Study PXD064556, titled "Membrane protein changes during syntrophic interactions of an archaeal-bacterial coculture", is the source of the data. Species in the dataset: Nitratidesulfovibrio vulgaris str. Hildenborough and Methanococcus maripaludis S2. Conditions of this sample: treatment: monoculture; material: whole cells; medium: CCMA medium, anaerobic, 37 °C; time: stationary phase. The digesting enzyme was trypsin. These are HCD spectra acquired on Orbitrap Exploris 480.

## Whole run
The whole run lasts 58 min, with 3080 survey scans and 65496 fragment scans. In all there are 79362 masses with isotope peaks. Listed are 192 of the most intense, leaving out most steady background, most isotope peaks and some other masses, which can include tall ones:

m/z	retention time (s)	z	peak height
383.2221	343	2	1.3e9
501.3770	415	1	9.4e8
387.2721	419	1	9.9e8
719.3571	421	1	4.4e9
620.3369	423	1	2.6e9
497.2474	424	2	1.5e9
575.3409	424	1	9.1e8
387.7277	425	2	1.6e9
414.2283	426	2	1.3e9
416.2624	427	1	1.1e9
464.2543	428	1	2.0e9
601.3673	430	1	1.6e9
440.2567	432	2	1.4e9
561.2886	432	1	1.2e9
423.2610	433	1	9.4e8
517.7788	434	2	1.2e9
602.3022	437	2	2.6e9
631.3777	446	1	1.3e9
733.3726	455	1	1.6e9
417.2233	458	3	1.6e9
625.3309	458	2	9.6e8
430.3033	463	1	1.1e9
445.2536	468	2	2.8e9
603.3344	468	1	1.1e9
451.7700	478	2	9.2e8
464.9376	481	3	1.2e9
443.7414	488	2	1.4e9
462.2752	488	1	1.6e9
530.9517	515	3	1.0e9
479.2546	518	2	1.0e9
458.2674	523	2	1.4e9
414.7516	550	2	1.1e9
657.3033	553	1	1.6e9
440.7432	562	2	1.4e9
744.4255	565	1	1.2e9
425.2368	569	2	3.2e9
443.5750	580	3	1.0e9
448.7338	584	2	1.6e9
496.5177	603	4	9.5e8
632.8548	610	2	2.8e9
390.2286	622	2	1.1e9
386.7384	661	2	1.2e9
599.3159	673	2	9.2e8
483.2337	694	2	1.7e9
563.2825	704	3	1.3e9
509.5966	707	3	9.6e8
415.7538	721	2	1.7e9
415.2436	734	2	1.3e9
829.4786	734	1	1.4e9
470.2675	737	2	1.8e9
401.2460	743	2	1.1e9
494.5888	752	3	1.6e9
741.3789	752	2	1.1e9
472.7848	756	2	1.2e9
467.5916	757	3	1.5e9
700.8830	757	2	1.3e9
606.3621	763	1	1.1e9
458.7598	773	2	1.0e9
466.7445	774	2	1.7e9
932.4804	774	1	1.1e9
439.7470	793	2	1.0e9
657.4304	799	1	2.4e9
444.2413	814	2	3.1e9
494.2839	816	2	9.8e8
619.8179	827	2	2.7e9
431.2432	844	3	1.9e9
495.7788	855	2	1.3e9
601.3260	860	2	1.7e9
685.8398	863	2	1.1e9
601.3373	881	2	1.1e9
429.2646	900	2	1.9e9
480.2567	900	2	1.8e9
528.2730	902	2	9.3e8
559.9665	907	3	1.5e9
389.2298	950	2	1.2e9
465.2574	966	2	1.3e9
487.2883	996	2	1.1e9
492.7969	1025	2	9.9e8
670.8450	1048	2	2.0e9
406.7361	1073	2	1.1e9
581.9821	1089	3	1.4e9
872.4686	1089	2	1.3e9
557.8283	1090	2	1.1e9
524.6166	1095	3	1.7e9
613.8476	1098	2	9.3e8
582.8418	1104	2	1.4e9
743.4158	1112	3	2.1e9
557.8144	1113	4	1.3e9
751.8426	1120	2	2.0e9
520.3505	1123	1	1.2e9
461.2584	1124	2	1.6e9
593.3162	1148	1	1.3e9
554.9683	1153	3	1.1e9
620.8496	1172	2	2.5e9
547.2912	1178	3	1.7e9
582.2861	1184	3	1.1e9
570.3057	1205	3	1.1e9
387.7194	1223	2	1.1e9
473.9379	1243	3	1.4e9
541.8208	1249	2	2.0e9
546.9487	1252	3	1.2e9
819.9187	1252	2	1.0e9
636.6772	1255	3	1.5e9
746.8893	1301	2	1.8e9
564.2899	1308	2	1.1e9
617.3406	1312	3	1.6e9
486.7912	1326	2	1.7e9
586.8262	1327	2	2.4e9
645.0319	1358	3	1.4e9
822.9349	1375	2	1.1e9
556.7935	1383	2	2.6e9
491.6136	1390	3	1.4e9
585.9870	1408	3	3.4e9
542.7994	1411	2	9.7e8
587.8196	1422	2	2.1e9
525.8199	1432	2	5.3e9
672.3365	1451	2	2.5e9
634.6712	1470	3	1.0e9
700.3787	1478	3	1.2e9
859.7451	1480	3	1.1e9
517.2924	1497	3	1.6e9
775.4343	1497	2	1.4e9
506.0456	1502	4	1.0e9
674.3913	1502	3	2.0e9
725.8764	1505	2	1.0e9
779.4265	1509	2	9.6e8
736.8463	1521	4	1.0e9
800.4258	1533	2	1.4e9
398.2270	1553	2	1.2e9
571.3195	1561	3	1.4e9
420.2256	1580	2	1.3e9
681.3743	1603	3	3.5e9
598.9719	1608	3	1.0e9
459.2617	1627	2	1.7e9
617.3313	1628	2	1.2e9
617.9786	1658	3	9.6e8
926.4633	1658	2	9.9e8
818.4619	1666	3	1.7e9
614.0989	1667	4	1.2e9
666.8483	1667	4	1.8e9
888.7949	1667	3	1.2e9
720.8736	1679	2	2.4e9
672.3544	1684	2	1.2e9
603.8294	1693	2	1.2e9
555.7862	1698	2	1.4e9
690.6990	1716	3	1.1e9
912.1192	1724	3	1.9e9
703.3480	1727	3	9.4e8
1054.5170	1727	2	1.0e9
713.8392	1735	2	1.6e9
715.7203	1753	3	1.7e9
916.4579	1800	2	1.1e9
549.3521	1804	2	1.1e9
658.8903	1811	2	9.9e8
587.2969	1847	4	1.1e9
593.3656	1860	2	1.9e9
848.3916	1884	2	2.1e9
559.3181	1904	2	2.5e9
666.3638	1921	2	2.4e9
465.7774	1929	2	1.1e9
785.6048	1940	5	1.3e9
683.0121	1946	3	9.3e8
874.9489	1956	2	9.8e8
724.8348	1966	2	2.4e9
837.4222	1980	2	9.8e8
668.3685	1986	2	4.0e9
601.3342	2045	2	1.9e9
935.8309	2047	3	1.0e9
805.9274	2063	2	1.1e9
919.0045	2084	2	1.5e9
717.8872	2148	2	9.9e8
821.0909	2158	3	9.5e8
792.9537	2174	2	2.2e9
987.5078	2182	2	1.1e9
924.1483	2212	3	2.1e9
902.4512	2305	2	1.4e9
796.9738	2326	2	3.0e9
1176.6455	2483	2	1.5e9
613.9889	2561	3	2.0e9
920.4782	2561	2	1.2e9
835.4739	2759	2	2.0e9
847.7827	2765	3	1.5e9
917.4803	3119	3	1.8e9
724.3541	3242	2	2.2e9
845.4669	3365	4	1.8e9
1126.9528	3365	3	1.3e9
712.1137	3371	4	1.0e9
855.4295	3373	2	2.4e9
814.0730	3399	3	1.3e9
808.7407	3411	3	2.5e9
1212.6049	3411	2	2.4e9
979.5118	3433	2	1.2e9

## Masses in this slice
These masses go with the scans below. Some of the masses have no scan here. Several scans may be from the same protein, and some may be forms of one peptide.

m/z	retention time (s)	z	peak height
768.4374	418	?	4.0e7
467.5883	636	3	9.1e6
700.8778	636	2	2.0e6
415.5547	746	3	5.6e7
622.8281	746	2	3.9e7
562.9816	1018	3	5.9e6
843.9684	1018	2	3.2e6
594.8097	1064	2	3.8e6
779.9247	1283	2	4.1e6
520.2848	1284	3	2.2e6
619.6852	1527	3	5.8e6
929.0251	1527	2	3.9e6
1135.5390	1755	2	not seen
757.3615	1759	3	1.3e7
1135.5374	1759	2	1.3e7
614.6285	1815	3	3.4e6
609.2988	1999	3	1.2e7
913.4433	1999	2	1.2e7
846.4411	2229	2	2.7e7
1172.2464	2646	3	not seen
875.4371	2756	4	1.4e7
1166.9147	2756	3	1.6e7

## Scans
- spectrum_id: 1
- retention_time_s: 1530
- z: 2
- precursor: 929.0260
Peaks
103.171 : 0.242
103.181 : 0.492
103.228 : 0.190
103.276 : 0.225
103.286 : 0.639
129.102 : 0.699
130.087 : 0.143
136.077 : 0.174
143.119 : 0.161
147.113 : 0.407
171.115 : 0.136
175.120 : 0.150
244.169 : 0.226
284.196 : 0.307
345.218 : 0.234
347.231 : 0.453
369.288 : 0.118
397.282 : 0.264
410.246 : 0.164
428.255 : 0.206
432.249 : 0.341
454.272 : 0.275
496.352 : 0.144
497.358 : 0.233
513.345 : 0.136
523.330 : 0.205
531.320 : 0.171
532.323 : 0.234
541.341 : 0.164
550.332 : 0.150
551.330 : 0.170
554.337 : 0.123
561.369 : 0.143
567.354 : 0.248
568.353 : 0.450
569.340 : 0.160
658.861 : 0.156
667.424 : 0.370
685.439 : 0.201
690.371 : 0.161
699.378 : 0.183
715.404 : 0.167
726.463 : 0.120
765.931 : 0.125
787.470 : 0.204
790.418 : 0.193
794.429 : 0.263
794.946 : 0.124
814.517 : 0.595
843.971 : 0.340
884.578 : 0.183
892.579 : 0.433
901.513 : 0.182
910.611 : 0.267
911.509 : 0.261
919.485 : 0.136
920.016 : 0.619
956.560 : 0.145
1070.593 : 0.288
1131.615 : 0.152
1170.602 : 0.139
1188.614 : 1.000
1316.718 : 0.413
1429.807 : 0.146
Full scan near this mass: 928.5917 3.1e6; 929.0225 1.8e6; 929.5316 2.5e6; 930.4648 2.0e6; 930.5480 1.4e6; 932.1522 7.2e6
Proposed sequence: GIVGTLKGTENPETISIK
Estimated confidence: very strong
Assignments:
y1-H2O 129.102
y1-NH3 130.087
a2 143.119
y1 147.113
b2 171.115
y3 347.231
b5-H2O 410.246
b5 428.255
a6 513.345
b6-H2O 523.330
b6 541.341
y5 561.369
y12++ 658.861
b14-H2O++ 690.371
b14++ 699.378
y13++ 715.404
b8 726.463
y14++ 765.931
y7 787.470
b16-H2O++ 790.418
y15++ 794.429
y16++ 843.971
y8 901.513
precursor-H2O++ 920.016
b10 956.560
b11 1070.593
y10 1131.615
y11-H2O 1170.602
y11 1188.614
y12 1316.718
y13 1429.807

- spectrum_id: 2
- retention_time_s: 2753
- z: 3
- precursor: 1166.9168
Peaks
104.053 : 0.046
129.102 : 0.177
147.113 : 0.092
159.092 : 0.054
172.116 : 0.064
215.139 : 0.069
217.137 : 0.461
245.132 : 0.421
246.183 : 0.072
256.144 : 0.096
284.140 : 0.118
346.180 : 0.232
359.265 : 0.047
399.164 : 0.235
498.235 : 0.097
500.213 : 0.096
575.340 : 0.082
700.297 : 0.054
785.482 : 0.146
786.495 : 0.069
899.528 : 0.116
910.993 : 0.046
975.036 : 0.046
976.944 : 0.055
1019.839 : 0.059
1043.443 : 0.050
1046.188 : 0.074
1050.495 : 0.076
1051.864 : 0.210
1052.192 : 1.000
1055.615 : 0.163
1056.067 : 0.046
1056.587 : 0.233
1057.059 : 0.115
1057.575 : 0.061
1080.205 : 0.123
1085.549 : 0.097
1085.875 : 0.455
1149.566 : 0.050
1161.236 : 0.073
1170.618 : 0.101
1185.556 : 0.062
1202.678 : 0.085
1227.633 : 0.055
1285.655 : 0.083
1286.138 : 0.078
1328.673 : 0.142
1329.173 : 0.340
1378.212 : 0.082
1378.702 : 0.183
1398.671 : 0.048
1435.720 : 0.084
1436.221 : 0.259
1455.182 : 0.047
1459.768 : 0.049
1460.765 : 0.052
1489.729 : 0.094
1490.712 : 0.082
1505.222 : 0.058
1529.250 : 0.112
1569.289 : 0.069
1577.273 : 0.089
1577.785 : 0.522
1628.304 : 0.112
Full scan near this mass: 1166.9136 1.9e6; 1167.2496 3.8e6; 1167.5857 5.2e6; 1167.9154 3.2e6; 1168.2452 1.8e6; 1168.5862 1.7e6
Proposed sequence: MITPWDVSDDLDYKKTMEQFGVNPISEIVK
Estimated confidence: very strong
Assignments:
imm(M) 104.053
y1-H2O 129.102
y1 147.113
imm(W) 159.092
a2 217.137
b2 245.132
y2 246.183
b3 346.180
y3 359.265
int PWD 399.164
int PWDV 498.235
int TPWD 500.213
y5 575.340
int PWDVSD 700.297
y7 785.482
y8 899.528
y10 1055.615
y18++ 1056.067
precursor-NH3+++ 1161.236
y11 1202.678
y21++ 1227.633
y23++ 1328.673
y23++ iso1 1329.173
y24++ 1378.212
y24++ iso1 1378.702
y25++ 1435.720
y25++ iso1 1436.221
y13 1459.768
y13 iso1 1460.765
y27++ 1577.273

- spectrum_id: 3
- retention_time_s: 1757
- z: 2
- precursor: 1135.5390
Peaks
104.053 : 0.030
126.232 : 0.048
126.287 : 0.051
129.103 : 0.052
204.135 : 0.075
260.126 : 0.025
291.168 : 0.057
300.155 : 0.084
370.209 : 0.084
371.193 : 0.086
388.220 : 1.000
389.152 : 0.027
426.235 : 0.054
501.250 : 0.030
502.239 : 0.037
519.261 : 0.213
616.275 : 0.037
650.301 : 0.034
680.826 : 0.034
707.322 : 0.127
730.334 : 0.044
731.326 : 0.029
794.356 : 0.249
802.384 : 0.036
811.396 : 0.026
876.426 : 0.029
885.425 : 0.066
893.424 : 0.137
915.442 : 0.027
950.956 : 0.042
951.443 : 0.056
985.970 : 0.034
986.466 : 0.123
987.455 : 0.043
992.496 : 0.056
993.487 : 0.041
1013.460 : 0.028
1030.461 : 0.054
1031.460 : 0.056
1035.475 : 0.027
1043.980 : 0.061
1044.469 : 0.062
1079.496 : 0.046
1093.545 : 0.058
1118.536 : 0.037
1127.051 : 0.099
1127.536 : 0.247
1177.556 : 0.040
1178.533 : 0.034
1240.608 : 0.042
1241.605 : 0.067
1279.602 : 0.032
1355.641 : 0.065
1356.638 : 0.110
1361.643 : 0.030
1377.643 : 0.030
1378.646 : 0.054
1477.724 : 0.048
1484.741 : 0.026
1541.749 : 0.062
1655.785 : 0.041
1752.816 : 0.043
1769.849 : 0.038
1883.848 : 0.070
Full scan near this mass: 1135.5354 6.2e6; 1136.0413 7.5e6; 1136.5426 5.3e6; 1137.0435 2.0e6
Proposed sequence: IADAMNNGKDFTVVSGMMPSGK
Estimated confidence: very strong
Assignments:
imm(M) 104.053
y1-H2O 129.103
y2 204.135
y3 291.168
b3 300.155
y4-H2O 370.209
b4 371.193
y4 388.220
int ADAM 389.152
y5-H2O 501.250
b5 502.239
y5 519.261
b6 616.275
y6 650.301
b13-NH3++ 680.826
y7 707.322
y8 794.356
b16-NH3++ 802.384
y9 893.424
b9 915.442
y19++ 985.970
y10 992.496
b10 1030.461
b10 iso1 1031.460
y11 1093.545
y12 1240.608
y13 1355.641
b13 1377.643

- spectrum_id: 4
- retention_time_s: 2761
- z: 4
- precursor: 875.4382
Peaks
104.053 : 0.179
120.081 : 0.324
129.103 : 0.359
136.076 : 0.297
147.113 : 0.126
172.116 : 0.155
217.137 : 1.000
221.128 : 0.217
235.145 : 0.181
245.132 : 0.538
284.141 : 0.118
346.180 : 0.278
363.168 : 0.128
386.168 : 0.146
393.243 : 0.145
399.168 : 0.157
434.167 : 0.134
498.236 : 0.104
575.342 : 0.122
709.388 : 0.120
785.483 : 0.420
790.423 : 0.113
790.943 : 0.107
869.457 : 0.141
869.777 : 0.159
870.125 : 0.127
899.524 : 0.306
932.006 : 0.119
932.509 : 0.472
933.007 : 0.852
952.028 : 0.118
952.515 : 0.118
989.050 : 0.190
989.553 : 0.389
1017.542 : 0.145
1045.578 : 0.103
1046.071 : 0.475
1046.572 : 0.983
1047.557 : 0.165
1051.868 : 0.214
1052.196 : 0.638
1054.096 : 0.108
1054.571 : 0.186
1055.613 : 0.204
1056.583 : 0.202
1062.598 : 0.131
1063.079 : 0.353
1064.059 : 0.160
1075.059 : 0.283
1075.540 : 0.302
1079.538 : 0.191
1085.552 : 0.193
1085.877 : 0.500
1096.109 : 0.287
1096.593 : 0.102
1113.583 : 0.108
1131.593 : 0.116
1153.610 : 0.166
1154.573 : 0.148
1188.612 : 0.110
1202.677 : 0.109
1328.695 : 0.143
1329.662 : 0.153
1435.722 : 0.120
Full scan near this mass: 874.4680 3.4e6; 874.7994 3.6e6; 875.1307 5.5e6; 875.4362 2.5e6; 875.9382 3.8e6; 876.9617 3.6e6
The same neutral mass as scan 2, in a different charge state and at about the same time. The peaks in common include scan 2's b3, y1, y5, y7, y8, y10, y11 and y25++.
Proposed sequence: MITPWDVSDDLDYKKTMEQFGVNPISEIVK
Estimated confidence: strong
Assignments:
imm(M) 104.053
imm(F) 120.081
y1-H2O 129.103
imm(Y) 136.076
y1 147.113
a2 217.137
b2 245.132
b3 346.180
y7++ 393.243
int PWD 399.168
int PWDV 498.236
y5 575.342
y7 785.483
y8 899.524
y18-NH3++ 1047.557
y27+++ 1051.868
y27+++ iso1 1052.196
y10 1055.613
y28+++ 1085.552
y28+++ iso1 1085.877
y19++ 1113.583
y11 1202.677
y25++ 1435.722

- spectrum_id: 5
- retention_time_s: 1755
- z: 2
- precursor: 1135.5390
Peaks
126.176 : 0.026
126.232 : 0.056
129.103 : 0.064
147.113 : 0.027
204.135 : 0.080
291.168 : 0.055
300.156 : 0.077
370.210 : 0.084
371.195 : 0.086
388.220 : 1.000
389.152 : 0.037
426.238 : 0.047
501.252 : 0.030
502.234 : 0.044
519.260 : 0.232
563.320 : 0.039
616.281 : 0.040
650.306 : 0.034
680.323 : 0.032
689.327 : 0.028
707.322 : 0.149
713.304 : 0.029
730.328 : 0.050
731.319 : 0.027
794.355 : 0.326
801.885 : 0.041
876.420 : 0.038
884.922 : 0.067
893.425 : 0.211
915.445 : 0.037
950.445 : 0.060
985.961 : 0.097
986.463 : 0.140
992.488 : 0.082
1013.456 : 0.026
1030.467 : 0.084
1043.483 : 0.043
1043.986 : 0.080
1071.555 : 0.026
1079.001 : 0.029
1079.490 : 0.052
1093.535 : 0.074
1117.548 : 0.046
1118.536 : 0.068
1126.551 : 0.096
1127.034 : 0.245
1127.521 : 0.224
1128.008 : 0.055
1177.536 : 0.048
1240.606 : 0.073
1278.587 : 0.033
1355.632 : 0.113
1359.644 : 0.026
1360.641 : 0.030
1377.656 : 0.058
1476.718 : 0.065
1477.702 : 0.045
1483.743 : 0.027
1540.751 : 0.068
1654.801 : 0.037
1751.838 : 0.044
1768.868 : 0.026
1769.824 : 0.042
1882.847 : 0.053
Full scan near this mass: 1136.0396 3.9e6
Same precursor as scan 3 and at about the same time. Recurring here: scan 3's y7, y8, y9, y10, y11, y12, y13 and y19++.
Proposed sequence: IADAMNNGKDFTVVSGMMPSGK
Estimated confidence: very strong
Assignments:
y1-H2O 129.103
y1 147.113
y2 204.135
y3 291.168
b3 300.156
y4-H2O 370.210
b4 371.195
y4 388.220
int ADAM 389.152
y5-H2O 501.252
b5 502.234
y5 519.260
b6 616.281
y6 650.306
b13-H2O++ 680.323
b13++ 689.327
y7 707.322
b7-NH3 713.304
b7 730.328
y8 794.355
b16-H2O++ 801.885
b17++ 876.420
y17++ 884.922
y9 893.425
b9 915.445
y18++ 950.445
y19++ 985.961
y19++ iso1 986.463
y10 992.488
b10 1030.467
y20++ 1043.483
y20++ iso1 1043.986
y21++ 1079.001
y11 1093.535
precursor-H2O++ 1126.551
precursor-NH3++ 1127.034
b11 1177.536
y12 1240.606
b12 1278.587
y13 1355.632
b13-H2O 1359.644
b13-NH3 1360.641
b13 1377.656
b14 1476.718
y14 1483.743
y15 1540.751
y16 1654.801
b17 1751.838
y17 1768.868
b18 1882.847

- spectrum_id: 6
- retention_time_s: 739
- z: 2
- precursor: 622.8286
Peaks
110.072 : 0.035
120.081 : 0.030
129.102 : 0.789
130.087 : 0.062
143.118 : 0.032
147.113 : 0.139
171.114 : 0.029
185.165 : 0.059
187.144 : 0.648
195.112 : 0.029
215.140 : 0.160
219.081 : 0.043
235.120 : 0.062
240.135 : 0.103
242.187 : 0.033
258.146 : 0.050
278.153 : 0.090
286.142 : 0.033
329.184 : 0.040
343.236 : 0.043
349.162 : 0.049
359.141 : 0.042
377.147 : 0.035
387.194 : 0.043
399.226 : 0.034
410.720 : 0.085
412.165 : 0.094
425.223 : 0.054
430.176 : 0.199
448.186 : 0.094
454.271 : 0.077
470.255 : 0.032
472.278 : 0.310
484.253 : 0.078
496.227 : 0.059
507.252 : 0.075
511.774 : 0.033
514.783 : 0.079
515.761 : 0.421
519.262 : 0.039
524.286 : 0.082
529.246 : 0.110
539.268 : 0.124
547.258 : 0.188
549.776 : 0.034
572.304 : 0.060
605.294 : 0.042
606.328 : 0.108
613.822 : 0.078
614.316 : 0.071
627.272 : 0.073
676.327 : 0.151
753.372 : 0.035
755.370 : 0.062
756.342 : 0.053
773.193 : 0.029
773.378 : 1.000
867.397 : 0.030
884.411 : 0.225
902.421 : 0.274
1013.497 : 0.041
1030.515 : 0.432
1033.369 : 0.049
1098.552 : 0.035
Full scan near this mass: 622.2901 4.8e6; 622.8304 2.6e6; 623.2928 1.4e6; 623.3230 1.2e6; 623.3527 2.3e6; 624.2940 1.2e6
Proposed sequence: TLKEPHNFMK
Estimated confidence: very strong
Assignments:
imm(H) 110.072
imm(F) 120.081
y1-H2O 129.102
y1-NH3 130.087
y1 147.113
a2 187.144
b2 215.140
int PH 235.120
int KE-H2O 240.135
int LK 242.187
int KE 258.146
y2 278.153
b3 343.236
int PHN 349.162
y6++ 387.194
b7++ 410.720
y3 425.223
b4-H2O 454.271
b4 472.278
b8++ 484.253
y8-NH3++ 507.252
y8++ 515.761
y4 539.268
b9++ 549.776
y9++ 572.304
precursor-H2O++ 613.822
precursor-NH3++ 614.316
int PHNFM 627.272
y5 676.327
y6 773.378
y7-H2O 884.411
y7 902.421
y8-NH3 1013.497
y8 1030.515
b9 1098.552

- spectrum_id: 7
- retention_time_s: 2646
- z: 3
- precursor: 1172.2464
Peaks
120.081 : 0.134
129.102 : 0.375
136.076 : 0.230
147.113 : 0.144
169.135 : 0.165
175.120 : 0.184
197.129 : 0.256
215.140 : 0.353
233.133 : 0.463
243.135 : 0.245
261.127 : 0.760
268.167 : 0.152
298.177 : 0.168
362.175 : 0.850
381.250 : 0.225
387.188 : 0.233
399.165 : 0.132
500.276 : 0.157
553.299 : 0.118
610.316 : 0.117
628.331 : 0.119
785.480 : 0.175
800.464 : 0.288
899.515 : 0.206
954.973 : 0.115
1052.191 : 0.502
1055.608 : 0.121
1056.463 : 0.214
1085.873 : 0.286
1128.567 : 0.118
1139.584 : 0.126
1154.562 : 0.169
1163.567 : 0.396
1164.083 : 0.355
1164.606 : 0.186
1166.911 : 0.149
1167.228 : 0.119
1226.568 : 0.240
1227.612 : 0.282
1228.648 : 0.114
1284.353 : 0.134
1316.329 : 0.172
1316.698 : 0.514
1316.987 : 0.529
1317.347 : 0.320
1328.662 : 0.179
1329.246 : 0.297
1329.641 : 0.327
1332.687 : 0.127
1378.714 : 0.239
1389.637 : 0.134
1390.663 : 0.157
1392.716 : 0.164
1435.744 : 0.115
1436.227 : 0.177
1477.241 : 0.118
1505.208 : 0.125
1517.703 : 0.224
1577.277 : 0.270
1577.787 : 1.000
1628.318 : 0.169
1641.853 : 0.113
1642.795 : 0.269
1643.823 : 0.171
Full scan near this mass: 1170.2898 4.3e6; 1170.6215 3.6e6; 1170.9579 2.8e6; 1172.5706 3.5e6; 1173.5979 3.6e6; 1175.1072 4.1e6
Against scan 2, the neutral mass is about 15.99 Da heavier. The peaks in common include that scan's y1, y7, y8, y10, y23++ and y27++. Moved by the same mass: scan 2's b2 to 261.127, b3 to 362.175.
Proposed sequence: M(ox)ITPWDVSDDLDYKKTMEQFGVNPISEIVK
Estimated confidence: strong
Assignments:
imm(F) 120.081
y1-H2O 129.102
imm(Y) 136.076
y1 147.113
b2-CH4SO 197.129
a2 233.133
b2 261.127
b3-CH4SO 298.177
b3 362.175
int PWD 399.165
y7 785.480
y8 899.515
y10 1055.608
y23++ 1328.662
b26-H2O++ 1505.208
y27++ 1577.277

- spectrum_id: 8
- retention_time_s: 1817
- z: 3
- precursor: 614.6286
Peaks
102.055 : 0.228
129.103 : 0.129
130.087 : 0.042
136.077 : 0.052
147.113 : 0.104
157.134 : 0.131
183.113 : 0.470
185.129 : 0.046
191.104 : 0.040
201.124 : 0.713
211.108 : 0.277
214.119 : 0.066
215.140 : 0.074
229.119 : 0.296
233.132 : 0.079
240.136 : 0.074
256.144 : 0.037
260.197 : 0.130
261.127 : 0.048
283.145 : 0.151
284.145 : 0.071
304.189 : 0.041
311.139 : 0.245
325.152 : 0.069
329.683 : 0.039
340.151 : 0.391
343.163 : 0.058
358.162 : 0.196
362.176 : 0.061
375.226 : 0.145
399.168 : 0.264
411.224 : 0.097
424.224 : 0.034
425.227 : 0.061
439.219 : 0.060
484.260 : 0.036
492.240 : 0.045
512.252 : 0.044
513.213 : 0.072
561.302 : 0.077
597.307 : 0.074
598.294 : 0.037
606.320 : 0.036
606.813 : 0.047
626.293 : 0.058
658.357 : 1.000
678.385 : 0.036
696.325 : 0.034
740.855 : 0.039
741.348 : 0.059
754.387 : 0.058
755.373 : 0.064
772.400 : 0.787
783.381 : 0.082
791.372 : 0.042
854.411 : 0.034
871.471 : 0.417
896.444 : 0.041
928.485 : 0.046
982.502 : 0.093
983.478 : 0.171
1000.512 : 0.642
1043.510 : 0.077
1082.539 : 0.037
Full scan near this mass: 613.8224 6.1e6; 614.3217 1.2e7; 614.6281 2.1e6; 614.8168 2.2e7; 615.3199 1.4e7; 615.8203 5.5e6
Against scan 7, the neutral mass is about 1672.85 Da lighter. Shared peaks include that scan's b2, b3 and y1. Moved by the same mass, divided by the ion's charge: that scan's y23++ to 492.240 (y8++ here), y27++ to 740.855 (y12++ here).
Proposed sequence: M(ox)ITPWDVSDDLDYKK
Estimated confidence: strong
Assignments:
y1-H2O 129.103
y1-NH3 130.087
imm(Y) 136.077
y1 147.113
a2 233.132
b2 261.127
b3 362.176
y8++ 492.240
y12++ 740.855
y13++ 791.372
y7 896.444
y8 983.478
y9 1082.539

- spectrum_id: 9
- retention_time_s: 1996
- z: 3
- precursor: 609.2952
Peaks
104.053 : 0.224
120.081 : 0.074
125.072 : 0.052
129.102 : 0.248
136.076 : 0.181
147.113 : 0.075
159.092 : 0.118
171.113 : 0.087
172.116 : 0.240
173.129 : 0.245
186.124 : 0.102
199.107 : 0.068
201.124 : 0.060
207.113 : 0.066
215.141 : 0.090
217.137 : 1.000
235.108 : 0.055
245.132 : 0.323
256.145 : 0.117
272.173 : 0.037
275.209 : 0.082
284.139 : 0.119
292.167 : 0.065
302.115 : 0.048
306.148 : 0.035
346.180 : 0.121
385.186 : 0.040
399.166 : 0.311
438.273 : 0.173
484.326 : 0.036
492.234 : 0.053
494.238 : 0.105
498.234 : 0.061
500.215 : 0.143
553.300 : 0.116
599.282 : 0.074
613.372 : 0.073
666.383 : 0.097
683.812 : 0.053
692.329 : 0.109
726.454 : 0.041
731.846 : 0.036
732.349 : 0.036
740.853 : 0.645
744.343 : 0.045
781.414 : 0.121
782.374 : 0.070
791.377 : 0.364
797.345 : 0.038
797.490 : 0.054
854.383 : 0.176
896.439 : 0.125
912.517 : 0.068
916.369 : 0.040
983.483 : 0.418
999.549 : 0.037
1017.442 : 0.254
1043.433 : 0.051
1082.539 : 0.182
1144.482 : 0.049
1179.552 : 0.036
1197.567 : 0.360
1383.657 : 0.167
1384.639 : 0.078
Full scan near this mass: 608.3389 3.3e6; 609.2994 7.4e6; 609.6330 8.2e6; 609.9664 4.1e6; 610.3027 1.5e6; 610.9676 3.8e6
Relative to scan 8, this peptide measures about 16.00 Da lighter. Recurring here: scan 8's y1, y7, y8++, y9, y12++ and y13++. Moved by the same mass: that scan's b2 to 245.132, b3 to 346.180.
Proposed sequence: MITPWDVSDDLDYKK
Estimated confidence: very strong
Assignments:
imm(M) 104.053
y1-H2O 129.102
imm(Y) 136.076
y1 147.113
imm(W) 159.092
int TP-CO 171.113
int TP 199.107
int IT 215.141
a2 217.137
b2 245.132
int PW-CO 256.145
y2 275.209
int PW 284.139
int YK 292.167
int WD 302.115
b3 346.180
int TPW 385.186
int PWD 399.166
y3 438.273
y8++ 492.234
y12+++ 494.238
int PWDV 498.234
int TPWD 500.215
y4 553.300
y10++ 599.282
y5 666.383
y11-NH3++ 683.812
y11++ 692.329
y12-H2O++ 731.846
y12-H2O++ iso1 732.349
y12++ 740.853
b6 744.343
y6 781.414
y13-H2O++ 782.374
y13++ 791.377
y7 896.439
y9 1082.539
y10-H2O 1179.552
y10 1197.567
y11 1383.657

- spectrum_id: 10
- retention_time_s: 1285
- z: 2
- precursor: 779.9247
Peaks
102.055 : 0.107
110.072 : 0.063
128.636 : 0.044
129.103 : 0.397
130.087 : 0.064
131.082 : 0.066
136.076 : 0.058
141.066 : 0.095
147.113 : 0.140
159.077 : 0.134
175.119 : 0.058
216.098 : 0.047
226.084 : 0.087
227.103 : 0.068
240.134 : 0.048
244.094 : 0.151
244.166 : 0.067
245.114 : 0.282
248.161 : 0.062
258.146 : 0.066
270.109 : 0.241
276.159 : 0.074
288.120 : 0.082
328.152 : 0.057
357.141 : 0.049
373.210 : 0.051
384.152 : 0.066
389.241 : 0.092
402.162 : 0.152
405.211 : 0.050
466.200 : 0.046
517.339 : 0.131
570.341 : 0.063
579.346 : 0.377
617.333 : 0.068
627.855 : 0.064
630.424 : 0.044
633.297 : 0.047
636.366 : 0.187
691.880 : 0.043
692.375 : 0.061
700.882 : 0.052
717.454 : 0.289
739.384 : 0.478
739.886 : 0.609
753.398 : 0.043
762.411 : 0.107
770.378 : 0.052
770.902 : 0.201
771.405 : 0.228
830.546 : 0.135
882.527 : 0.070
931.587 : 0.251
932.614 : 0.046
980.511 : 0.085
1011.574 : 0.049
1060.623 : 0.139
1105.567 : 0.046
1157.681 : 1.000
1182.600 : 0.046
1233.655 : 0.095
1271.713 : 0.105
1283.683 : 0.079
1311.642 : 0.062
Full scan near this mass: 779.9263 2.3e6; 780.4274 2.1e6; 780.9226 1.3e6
Proposed sequence: GTENPETISIKIEK
Estimated confidence: very strong
Assignments:
imm(E) 102.055
y1-H2O 129.103
y1-NH3 130.087
a2 131.082
b2-H2O 141.066
y1 147.113
b2 159.077
int EN-CO 216.098
int EN-H2O 226.084
int PE 227.103
int EN 244.094
y2-H2O 258.146
b3-H2O 270.109
y2 276.159
b3 288.120
int PET 328.152
b4-H2O 384.152
y3 389.241
b4 402.162
y4 517.339
y10-H2O++ 570.341
y10++ 579.346
y11-NH3++ 627.855
y5 630.424
y11++ 636.366
y12-H2O++ 691.880
y12-NH3++ 692.375
y12++ 700.882
y6 717.454
precursor-NH3++ 771.405
y7 830.546
y8 931.587
y9 1060.623
y10 1157.681
y11 1271.713
b12 1283.683

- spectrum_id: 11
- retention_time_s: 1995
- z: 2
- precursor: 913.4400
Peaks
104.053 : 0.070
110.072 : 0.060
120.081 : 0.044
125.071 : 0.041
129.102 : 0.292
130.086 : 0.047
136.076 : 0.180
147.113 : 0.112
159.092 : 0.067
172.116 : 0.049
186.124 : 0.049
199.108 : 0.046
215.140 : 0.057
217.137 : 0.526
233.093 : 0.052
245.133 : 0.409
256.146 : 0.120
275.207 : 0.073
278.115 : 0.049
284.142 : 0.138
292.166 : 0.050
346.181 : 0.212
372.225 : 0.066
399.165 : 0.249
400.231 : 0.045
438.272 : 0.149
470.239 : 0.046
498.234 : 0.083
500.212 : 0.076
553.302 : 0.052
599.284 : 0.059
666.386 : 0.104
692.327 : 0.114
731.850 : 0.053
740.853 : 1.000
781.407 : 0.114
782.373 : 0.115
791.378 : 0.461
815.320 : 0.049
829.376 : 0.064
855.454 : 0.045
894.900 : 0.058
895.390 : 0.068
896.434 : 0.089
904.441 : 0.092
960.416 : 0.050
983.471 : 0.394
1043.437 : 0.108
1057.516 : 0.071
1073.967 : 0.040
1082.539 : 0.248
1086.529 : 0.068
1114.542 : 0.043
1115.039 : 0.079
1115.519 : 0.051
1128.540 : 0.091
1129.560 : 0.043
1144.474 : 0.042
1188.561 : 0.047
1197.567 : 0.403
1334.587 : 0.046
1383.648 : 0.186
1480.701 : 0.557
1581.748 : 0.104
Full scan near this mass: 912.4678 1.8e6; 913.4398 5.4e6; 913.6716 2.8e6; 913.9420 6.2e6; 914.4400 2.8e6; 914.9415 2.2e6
Same neutral mass as scan 9, in a different charge state and at about the same time. Recurring here: that scan's y7, y9, y10, y10++, y11, y11++, y12++ and y13++.
Proposed sequence: MITPWDVSDDLDYKK
Estimated confidence: very strong
Assignments:
imm(M) 104.053
y1-H2O 129.102
y1-NH3 130.086
imm(Y) 136.076
y1 147.113
imm(W) 159.092
int TP 199.108
int IT 215.140
a2 217.137
b2 245.133
int PW-CO 256.146
y2 275.207
int PW 284.142
int YK 292.166
b3 346.181
int PWD 399.165
y3 438.272
int PWDV 498.234
int TPWD 500.212
y4 553.302
y10++ 599.284
y5 666.386
y11++ 692.327
y12-H2O++ 731.850
y12++ 740.853
y6 781.407
y13-H2O++ 782.373
y13++ 791.378
y7 896.434
precursor-H2O++ 904.441
y8 983.471
y9 1082.539
y10 1197.567
y11 1383.648
y12 1480.701
y13 1581.748
Probable co-eluting peptide: YNPGETASNDVLQRGDTDMMINVASDAGAHFPQK (4+), giving b2 278.115, y3 372.225, y8 855.454, y10 1057.516, y11 1128.540

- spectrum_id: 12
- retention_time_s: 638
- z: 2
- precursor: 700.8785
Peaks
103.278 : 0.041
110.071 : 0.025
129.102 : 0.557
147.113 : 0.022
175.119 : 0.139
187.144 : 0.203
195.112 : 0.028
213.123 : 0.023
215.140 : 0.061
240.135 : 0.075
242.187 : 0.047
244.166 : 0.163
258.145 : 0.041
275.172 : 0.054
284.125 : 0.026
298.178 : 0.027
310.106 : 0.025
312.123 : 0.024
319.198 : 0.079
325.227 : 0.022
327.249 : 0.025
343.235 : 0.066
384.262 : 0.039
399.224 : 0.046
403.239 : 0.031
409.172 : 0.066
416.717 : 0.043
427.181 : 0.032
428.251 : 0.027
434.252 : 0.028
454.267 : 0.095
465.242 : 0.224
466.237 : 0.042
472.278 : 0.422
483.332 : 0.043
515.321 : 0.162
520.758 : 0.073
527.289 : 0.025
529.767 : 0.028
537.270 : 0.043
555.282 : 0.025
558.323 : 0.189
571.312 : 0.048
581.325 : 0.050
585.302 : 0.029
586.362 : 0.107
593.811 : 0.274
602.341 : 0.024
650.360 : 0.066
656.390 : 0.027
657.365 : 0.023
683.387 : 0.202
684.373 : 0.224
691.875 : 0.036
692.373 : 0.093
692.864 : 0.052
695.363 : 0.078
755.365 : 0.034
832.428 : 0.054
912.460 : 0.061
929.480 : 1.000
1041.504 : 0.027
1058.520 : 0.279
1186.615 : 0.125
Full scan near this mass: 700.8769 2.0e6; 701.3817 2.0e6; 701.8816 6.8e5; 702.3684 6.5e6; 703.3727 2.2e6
Relative to scan 6, the neutral mass is about 156.10 Da heavier. Recurring here: that scan's b2, b3 and b4. Moved by the same mass: that scan's y2 to 434.252 (y3 here), y3 to 581.325 (y4 here), y4 to 695.363 (y5 here), y5 to 832.428 (y6 here), y6 to 929.480 (y7 here).
Proposed sequence: TLKEPHNFMKR
Estimated confidence: very strong
Assignments:
imm(H) 110.071
y1 175.119
a2 187.144
b2 215.140
int KE-H2O 240.135
int LK 242.187
int KE 258.145
b3-H2O 325.227
b3 343.235
y6++ 416.717
y3 434.252
b4-H2O 454.267
y7++ 465.242
b4 472.278
y8-H2O++ 520.758
y8++ 529.767
y4 581.325
y9-NH3++ 585.302
y9++ 593.811
y10++ 650.360
precursor-H2O++ 691.875
precursor-NH3++ 692.373
y5 695.363
int PHNFMK 755.365
y6 832.428
y7-NH3 912.460
y7 929.480
y8-NH3 1041.504
y8 1058.520
y9 1186.615

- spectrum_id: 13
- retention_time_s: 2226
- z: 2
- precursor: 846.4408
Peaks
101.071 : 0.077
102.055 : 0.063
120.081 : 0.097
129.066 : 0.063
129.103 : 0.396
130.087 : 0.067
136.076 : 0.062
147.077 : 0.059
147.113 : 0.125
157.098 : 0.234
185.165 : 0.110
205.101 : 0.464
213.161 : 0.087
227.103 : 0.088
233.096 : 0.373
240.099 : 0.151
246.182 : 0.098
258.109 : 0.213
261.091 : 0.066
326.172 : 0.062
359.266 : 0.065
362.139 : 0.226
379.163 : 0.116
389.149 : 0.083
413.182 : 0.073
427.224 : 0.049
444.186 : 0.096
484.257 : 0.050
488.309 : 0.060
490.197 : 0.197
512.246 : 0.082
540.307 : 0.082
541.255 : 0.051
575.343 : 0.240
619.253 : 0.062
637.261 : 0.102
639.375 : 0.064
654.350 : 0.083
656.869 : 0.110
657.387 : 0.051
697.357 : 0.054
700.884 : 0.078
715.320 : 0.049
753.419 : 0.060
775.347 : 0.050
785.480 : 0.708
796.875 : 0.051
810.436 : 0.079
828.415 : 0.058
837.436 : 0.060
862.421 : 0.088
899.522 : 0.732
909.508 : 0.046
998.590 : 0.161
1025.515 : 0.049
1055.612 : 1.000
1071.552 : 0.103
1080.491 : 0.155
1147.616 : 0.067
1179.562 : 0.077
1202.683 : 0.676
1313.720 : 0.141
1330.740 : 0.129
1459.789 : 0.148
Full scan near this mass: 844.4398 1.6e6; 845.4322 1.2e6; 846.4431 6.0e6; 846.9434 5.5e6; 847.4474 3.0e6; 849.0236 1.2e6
Against scan 4, this peptide measures about 1806.86 Da lighter. Recurring here: that scan's y1, y5, y7, y8, y10 and y11.
Proposed sequence: TMEQFGVNPISEIVK
Estimated confidence: very strong
Assignments:
imm(Q) 101.071
imm(E) 102.055
imm(F) 120.081
y1-H2O 129.103
y1-NH3 130.087
y1 147.113
int GV 157.098
int IV-CO 185.165
a2 205.101
int IV 213.161
b2 233.096
int EQ-H2O 240.099
y2 246.182
int EQ 258.109
int ME 261.091
y3 359.266
b3 362.139
int MEQ 389.149
y4 488.309
b4 490.197
int PISEI 540.307
y5 575.343
b5-H2O 619.253
b5 637.261
int PISEIV 639.375
y12-H2O++ 656.869
b7-H2O 775.347
y7 785.480
precursor-H2O++ 837.436
y8 899.522
y9 998.590
y10 1055.612
y11 1202.683
y12-NH3 1313.720
y12 1330.740
y13 1459.789

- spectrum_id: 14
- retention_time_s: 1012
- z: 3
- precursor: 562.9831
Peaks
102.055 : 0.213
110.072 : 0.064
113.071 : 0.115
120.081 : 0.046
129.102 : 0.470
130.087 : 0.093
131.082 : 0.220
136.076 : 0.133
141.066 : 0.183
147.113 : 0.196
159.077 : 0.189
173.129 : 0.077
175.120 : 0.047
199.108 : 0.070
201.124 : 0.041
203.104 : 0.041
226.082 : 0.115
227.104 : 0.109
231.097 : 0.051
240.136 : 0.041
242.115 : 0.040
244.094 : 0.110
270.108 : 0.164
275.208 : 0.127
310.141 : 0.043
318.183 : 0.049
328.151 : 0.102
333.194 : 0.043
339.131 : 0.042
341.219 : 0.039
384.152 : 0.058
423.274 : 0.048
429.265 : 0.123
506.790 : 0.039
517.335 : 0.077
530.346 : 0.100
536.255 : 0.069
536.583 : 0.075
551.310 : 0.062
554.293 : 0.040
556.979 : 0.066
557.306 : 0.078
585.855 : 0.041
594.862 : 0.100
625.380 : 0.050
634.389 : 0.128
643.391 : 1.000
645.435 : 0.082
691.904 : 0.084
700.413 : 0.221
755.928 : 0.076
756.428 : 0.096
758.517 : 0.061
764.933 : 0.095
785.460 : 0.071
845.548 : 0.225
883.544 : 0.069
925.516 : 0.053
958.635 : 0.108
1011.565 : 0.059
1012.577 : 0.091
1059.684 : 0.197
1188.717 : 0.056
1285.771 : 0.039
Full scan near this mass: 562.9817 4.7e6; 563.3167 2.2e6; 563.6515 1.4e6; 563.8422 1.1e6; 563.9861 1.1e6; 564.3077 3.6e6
Against scan 10, this peptide measures about 128.09 Da heavier. Recurring here: that scan's b2 and y1. Shifted by that mass: that scan's y3 to 517.335 (y4 here), y4 to 645.435 (y5 here), y5 to 758.517 (y6 here), y6 to 845.548 (y7 here), y7 to 958.635 (y8 here).
Proposed sequence: GTENPETISIKIEKK
Estimated confidence: very strong
Assignments:
imm(E) 102.055
y1-H2O 129.102
y1-NH3 130.087
a2 131.082
b2-H2O 141.066
y1 147.113
b2 159.077
int IS-CO 173.129
int PE-CO 199.108
int IS 201.124
int TE-CO 203.104
int EN-H2O 226.082
int PE 227.104
int TE 231.097
int EN 244.094
b3-H2O 270.108
y2 275.208
int PET-H2O 310.141
int PET 328.151
b4-H2O 384.152
y7++ 423.274
y4 517.335
y9++ 530.346
precursor-H2O+++ 556.979
precursor-NH3+++ 557.306
y10-H2O++ 585.855
y10++ 594.862
y11-H2O++ 634.389
y11++ 643.391
y5 645.435
y12-NH3++ 691.904
y12++ 700.413
y13-H2O++ 755.928
y13-NH3++ 756.428
y6 758.517
y13++ 764.933
y7 845.548
y8 958.635
y9 1059.684
y10 1188.717
y11 1285.771

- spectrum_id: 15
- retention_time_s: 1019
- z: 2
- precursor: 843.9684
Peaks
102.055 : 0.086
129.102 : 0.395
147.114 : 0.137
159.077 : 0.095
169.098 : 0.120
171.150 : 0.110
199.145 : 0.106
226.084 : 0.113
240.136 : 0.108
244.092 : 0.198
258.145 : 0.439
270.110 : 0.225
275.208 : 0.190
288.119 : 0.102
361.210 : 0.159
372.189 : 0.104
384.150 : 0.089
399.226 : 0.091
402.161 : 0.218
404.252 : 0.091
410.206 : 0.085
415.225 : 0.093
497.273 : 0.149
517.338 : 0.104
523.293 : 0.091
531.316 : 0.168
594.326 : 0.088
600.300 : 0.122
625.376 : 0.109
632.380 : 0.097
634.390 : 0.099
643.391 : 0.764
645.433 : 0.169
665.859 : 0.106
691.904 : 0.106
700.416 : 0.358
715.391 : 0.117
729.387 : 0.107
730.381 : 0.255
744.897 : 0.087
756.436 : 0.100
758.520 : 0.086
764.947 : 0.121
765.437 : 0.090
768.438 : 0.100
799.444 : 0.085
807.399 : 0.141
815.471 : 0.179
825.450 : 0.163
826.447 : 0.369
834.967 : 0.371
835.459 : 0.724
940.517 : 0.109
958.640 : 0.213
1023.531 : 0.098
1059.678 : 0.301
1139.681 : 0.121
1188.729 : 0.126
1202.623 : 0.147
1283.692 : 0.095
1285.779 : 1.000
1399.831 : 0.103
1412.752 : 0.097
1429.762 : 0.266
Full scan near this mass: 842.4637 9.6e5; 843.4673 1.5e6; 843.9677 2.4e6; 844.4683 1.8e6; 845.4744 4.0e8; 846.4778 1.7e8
The same neutral mass as scan 14, in a different charge state and at about the same time. The peaks in common include that scan's y6, y8, y9, y10, y11, y11++, y12++ and y13++.
Proposed sequence: GTENPETISIKIEKK
Estimated confidence: very strong
Assignments:
imm(E) 102.055
y1-H2O 129.102
y1 147.114
b2 159.077
int EN-H2O 226.084
int EK-H2O 240.136
int EN 244.092
int EK 258.145
b3-H2O 270.110
y2 275.208
b3 288.119
b4-H2O 384.150
b4 402.161
y3 404.252
y4 517.338
y11-H2O++ 634.390
y11++ 643.391
y5 645.433
y12-NH3++ 691.904
y12++ 700.416
y13-NH3++ 756.436
y6 758.520
y13++ 764.947
y14++ 815.471
precursor-H2O++ 834.967
precursor-NH3++ 835.459
y8 958.640
y9 1059.678
y10 1188.729
b12 1283.692
y11 1285.779
y12 1399.831
b13 1412.752

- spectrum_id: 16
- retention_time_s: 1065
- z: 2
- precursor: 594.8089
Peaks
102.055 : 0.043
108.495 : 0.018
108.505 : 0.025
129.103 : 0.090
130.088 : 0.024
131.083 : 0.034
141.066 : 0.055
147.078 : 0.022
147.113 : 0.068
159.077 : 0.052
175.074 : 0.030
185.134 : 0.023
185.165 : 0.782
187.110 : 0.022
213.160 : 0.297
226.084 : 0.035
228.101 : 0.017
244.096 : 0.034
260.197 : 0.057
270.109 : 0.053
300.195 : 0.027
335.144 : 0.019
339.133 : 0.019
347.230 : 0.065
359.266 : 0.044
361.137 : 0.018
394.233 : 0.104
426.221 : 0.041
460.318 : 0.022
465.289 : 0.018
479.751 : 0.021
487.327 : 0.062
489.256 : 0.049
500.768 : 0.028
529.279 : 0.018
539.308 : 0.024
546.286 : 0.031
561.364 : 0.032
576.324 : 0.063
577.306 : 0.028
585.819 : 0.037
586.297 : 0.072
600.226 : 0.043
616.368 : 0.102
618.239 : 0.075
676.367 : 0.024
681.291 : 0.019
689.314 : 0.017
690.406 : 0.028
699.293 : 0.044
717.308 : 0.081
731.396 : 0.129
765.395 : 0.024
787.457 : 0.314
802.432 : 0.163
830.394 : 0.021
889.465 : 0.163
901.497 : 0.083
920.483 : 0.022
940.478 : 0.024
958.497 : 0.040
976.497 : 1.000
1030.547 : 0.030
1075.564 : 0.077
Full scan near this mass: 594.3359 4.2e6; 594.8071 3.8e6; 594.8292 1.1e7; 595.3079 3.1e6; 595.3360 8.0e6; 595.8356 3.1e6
Compared with scan 10, the neutral mass is about 370.23 Da lighter. Shared peaks include scan 10's b2 and y1. Moved by the same mass: scan 10's y5 to 260.197 (y2 here), y6 to 347.230 (y3 here), y7 to 460.318 (y4 here), y8 to 561.364 (y5 here), y9 to 690.406 (y6 here).
Proposed sequence: GTENPETISIK
Estimated confidence: very strong
Assignments:
imm(E) 102.055
y1-H2O 129.103
y1-NH3 130.088
a2 131.083
b2-H2O 141.066
y1 147.113
b2 159.077
y2 260.197
b3-H2O 270.109
y3 347.230
y7++ 394.233
y4 460.318
y5 561.364
precursor-NH3++ 586.297
y6 690.406
y7 787.457
y8 901.497
y9 1030.547
Probable co-eluting peptide: LVSSADEGAVLK (2+), giving b2 213.160, b3 300.195, y3 359.266, y5 487.327, y6 616.368, y7 731.396, y8 802.432, b9 830.394, y9 889.465, y10 976.497, y11 1075.564

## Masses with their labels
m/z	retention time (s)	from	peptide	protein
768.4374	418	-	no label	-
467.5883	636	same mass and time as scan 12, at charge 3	TLKEPHNFMKR	trpS
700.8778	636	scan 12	TLKEPHNFMKR	trpS
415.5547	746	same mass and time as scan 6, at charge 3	TLKEPHNFMK	trpS
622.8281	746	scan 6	TLKEPHNFMK	trpS
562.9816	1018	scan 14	GTENPETISIKIEKK	mobB
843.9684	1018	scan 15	GTENPETISIKIEKK	mobB
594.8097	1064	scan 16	GTENPETISIK	mobB
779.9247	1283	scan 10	GTENPETISIKIEK	mobB
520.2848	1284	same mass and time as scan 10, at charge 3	GTENPETISIKIEK	mobB
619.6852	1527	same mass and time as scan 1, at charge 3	GIVGTLKGTENPETISIK	mobB
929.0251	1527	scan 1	GIVGTLKGTENPETISIK	mobB
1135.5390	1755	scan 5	IADAMNNGKDFTVVSGMMPSGK	trpS
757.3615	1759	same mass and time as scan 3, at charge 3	IADAMNNGKDFTVVSGMMPSGK	trpS
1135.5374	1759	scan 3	IADAMNNGKDFTVVSGMMPSGK	trpS
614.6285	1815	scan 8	M(ox)ITPWDVSDDLDYKK	trpS
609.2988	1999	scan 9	MITPWDVSDDLDYKK	trpS
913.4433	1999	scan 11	MITPWDVSDDLDYKK	trpS
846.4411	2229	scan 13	TMEQFGVNPISEIVK	trpS
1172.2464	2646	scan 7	M(ox)ITPWDVSDDLDYKKTMEQFGVNPISEIVK	trpS
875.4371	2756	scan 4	MITPWDVSDDLDYKKTMEQFGVNPISEIVK	trpS
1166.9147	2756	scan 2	MITPWDVSDDLDYKKTMEQFGVNPISEIVK	trpS

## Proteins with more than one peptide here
- Scans 1, 10, 14, 15 and 16: 4 peptides of ATP/GTP-binding site motif A (P-loop):Molybdopterin-guanine dinucleotide biosynthesis protein (mobB, Q6LXB1). These scans cover residues 208-229 of its 229 residues.
- Scans 2, 3, 4, 5, 6, 7, 8, 9, 11, 12 and 13: 6 peptides of Tryptophan--tRNA ligase (trpS, Q6LWW2). These scans cover residues 1-41 and 53-74 of its 358 residues.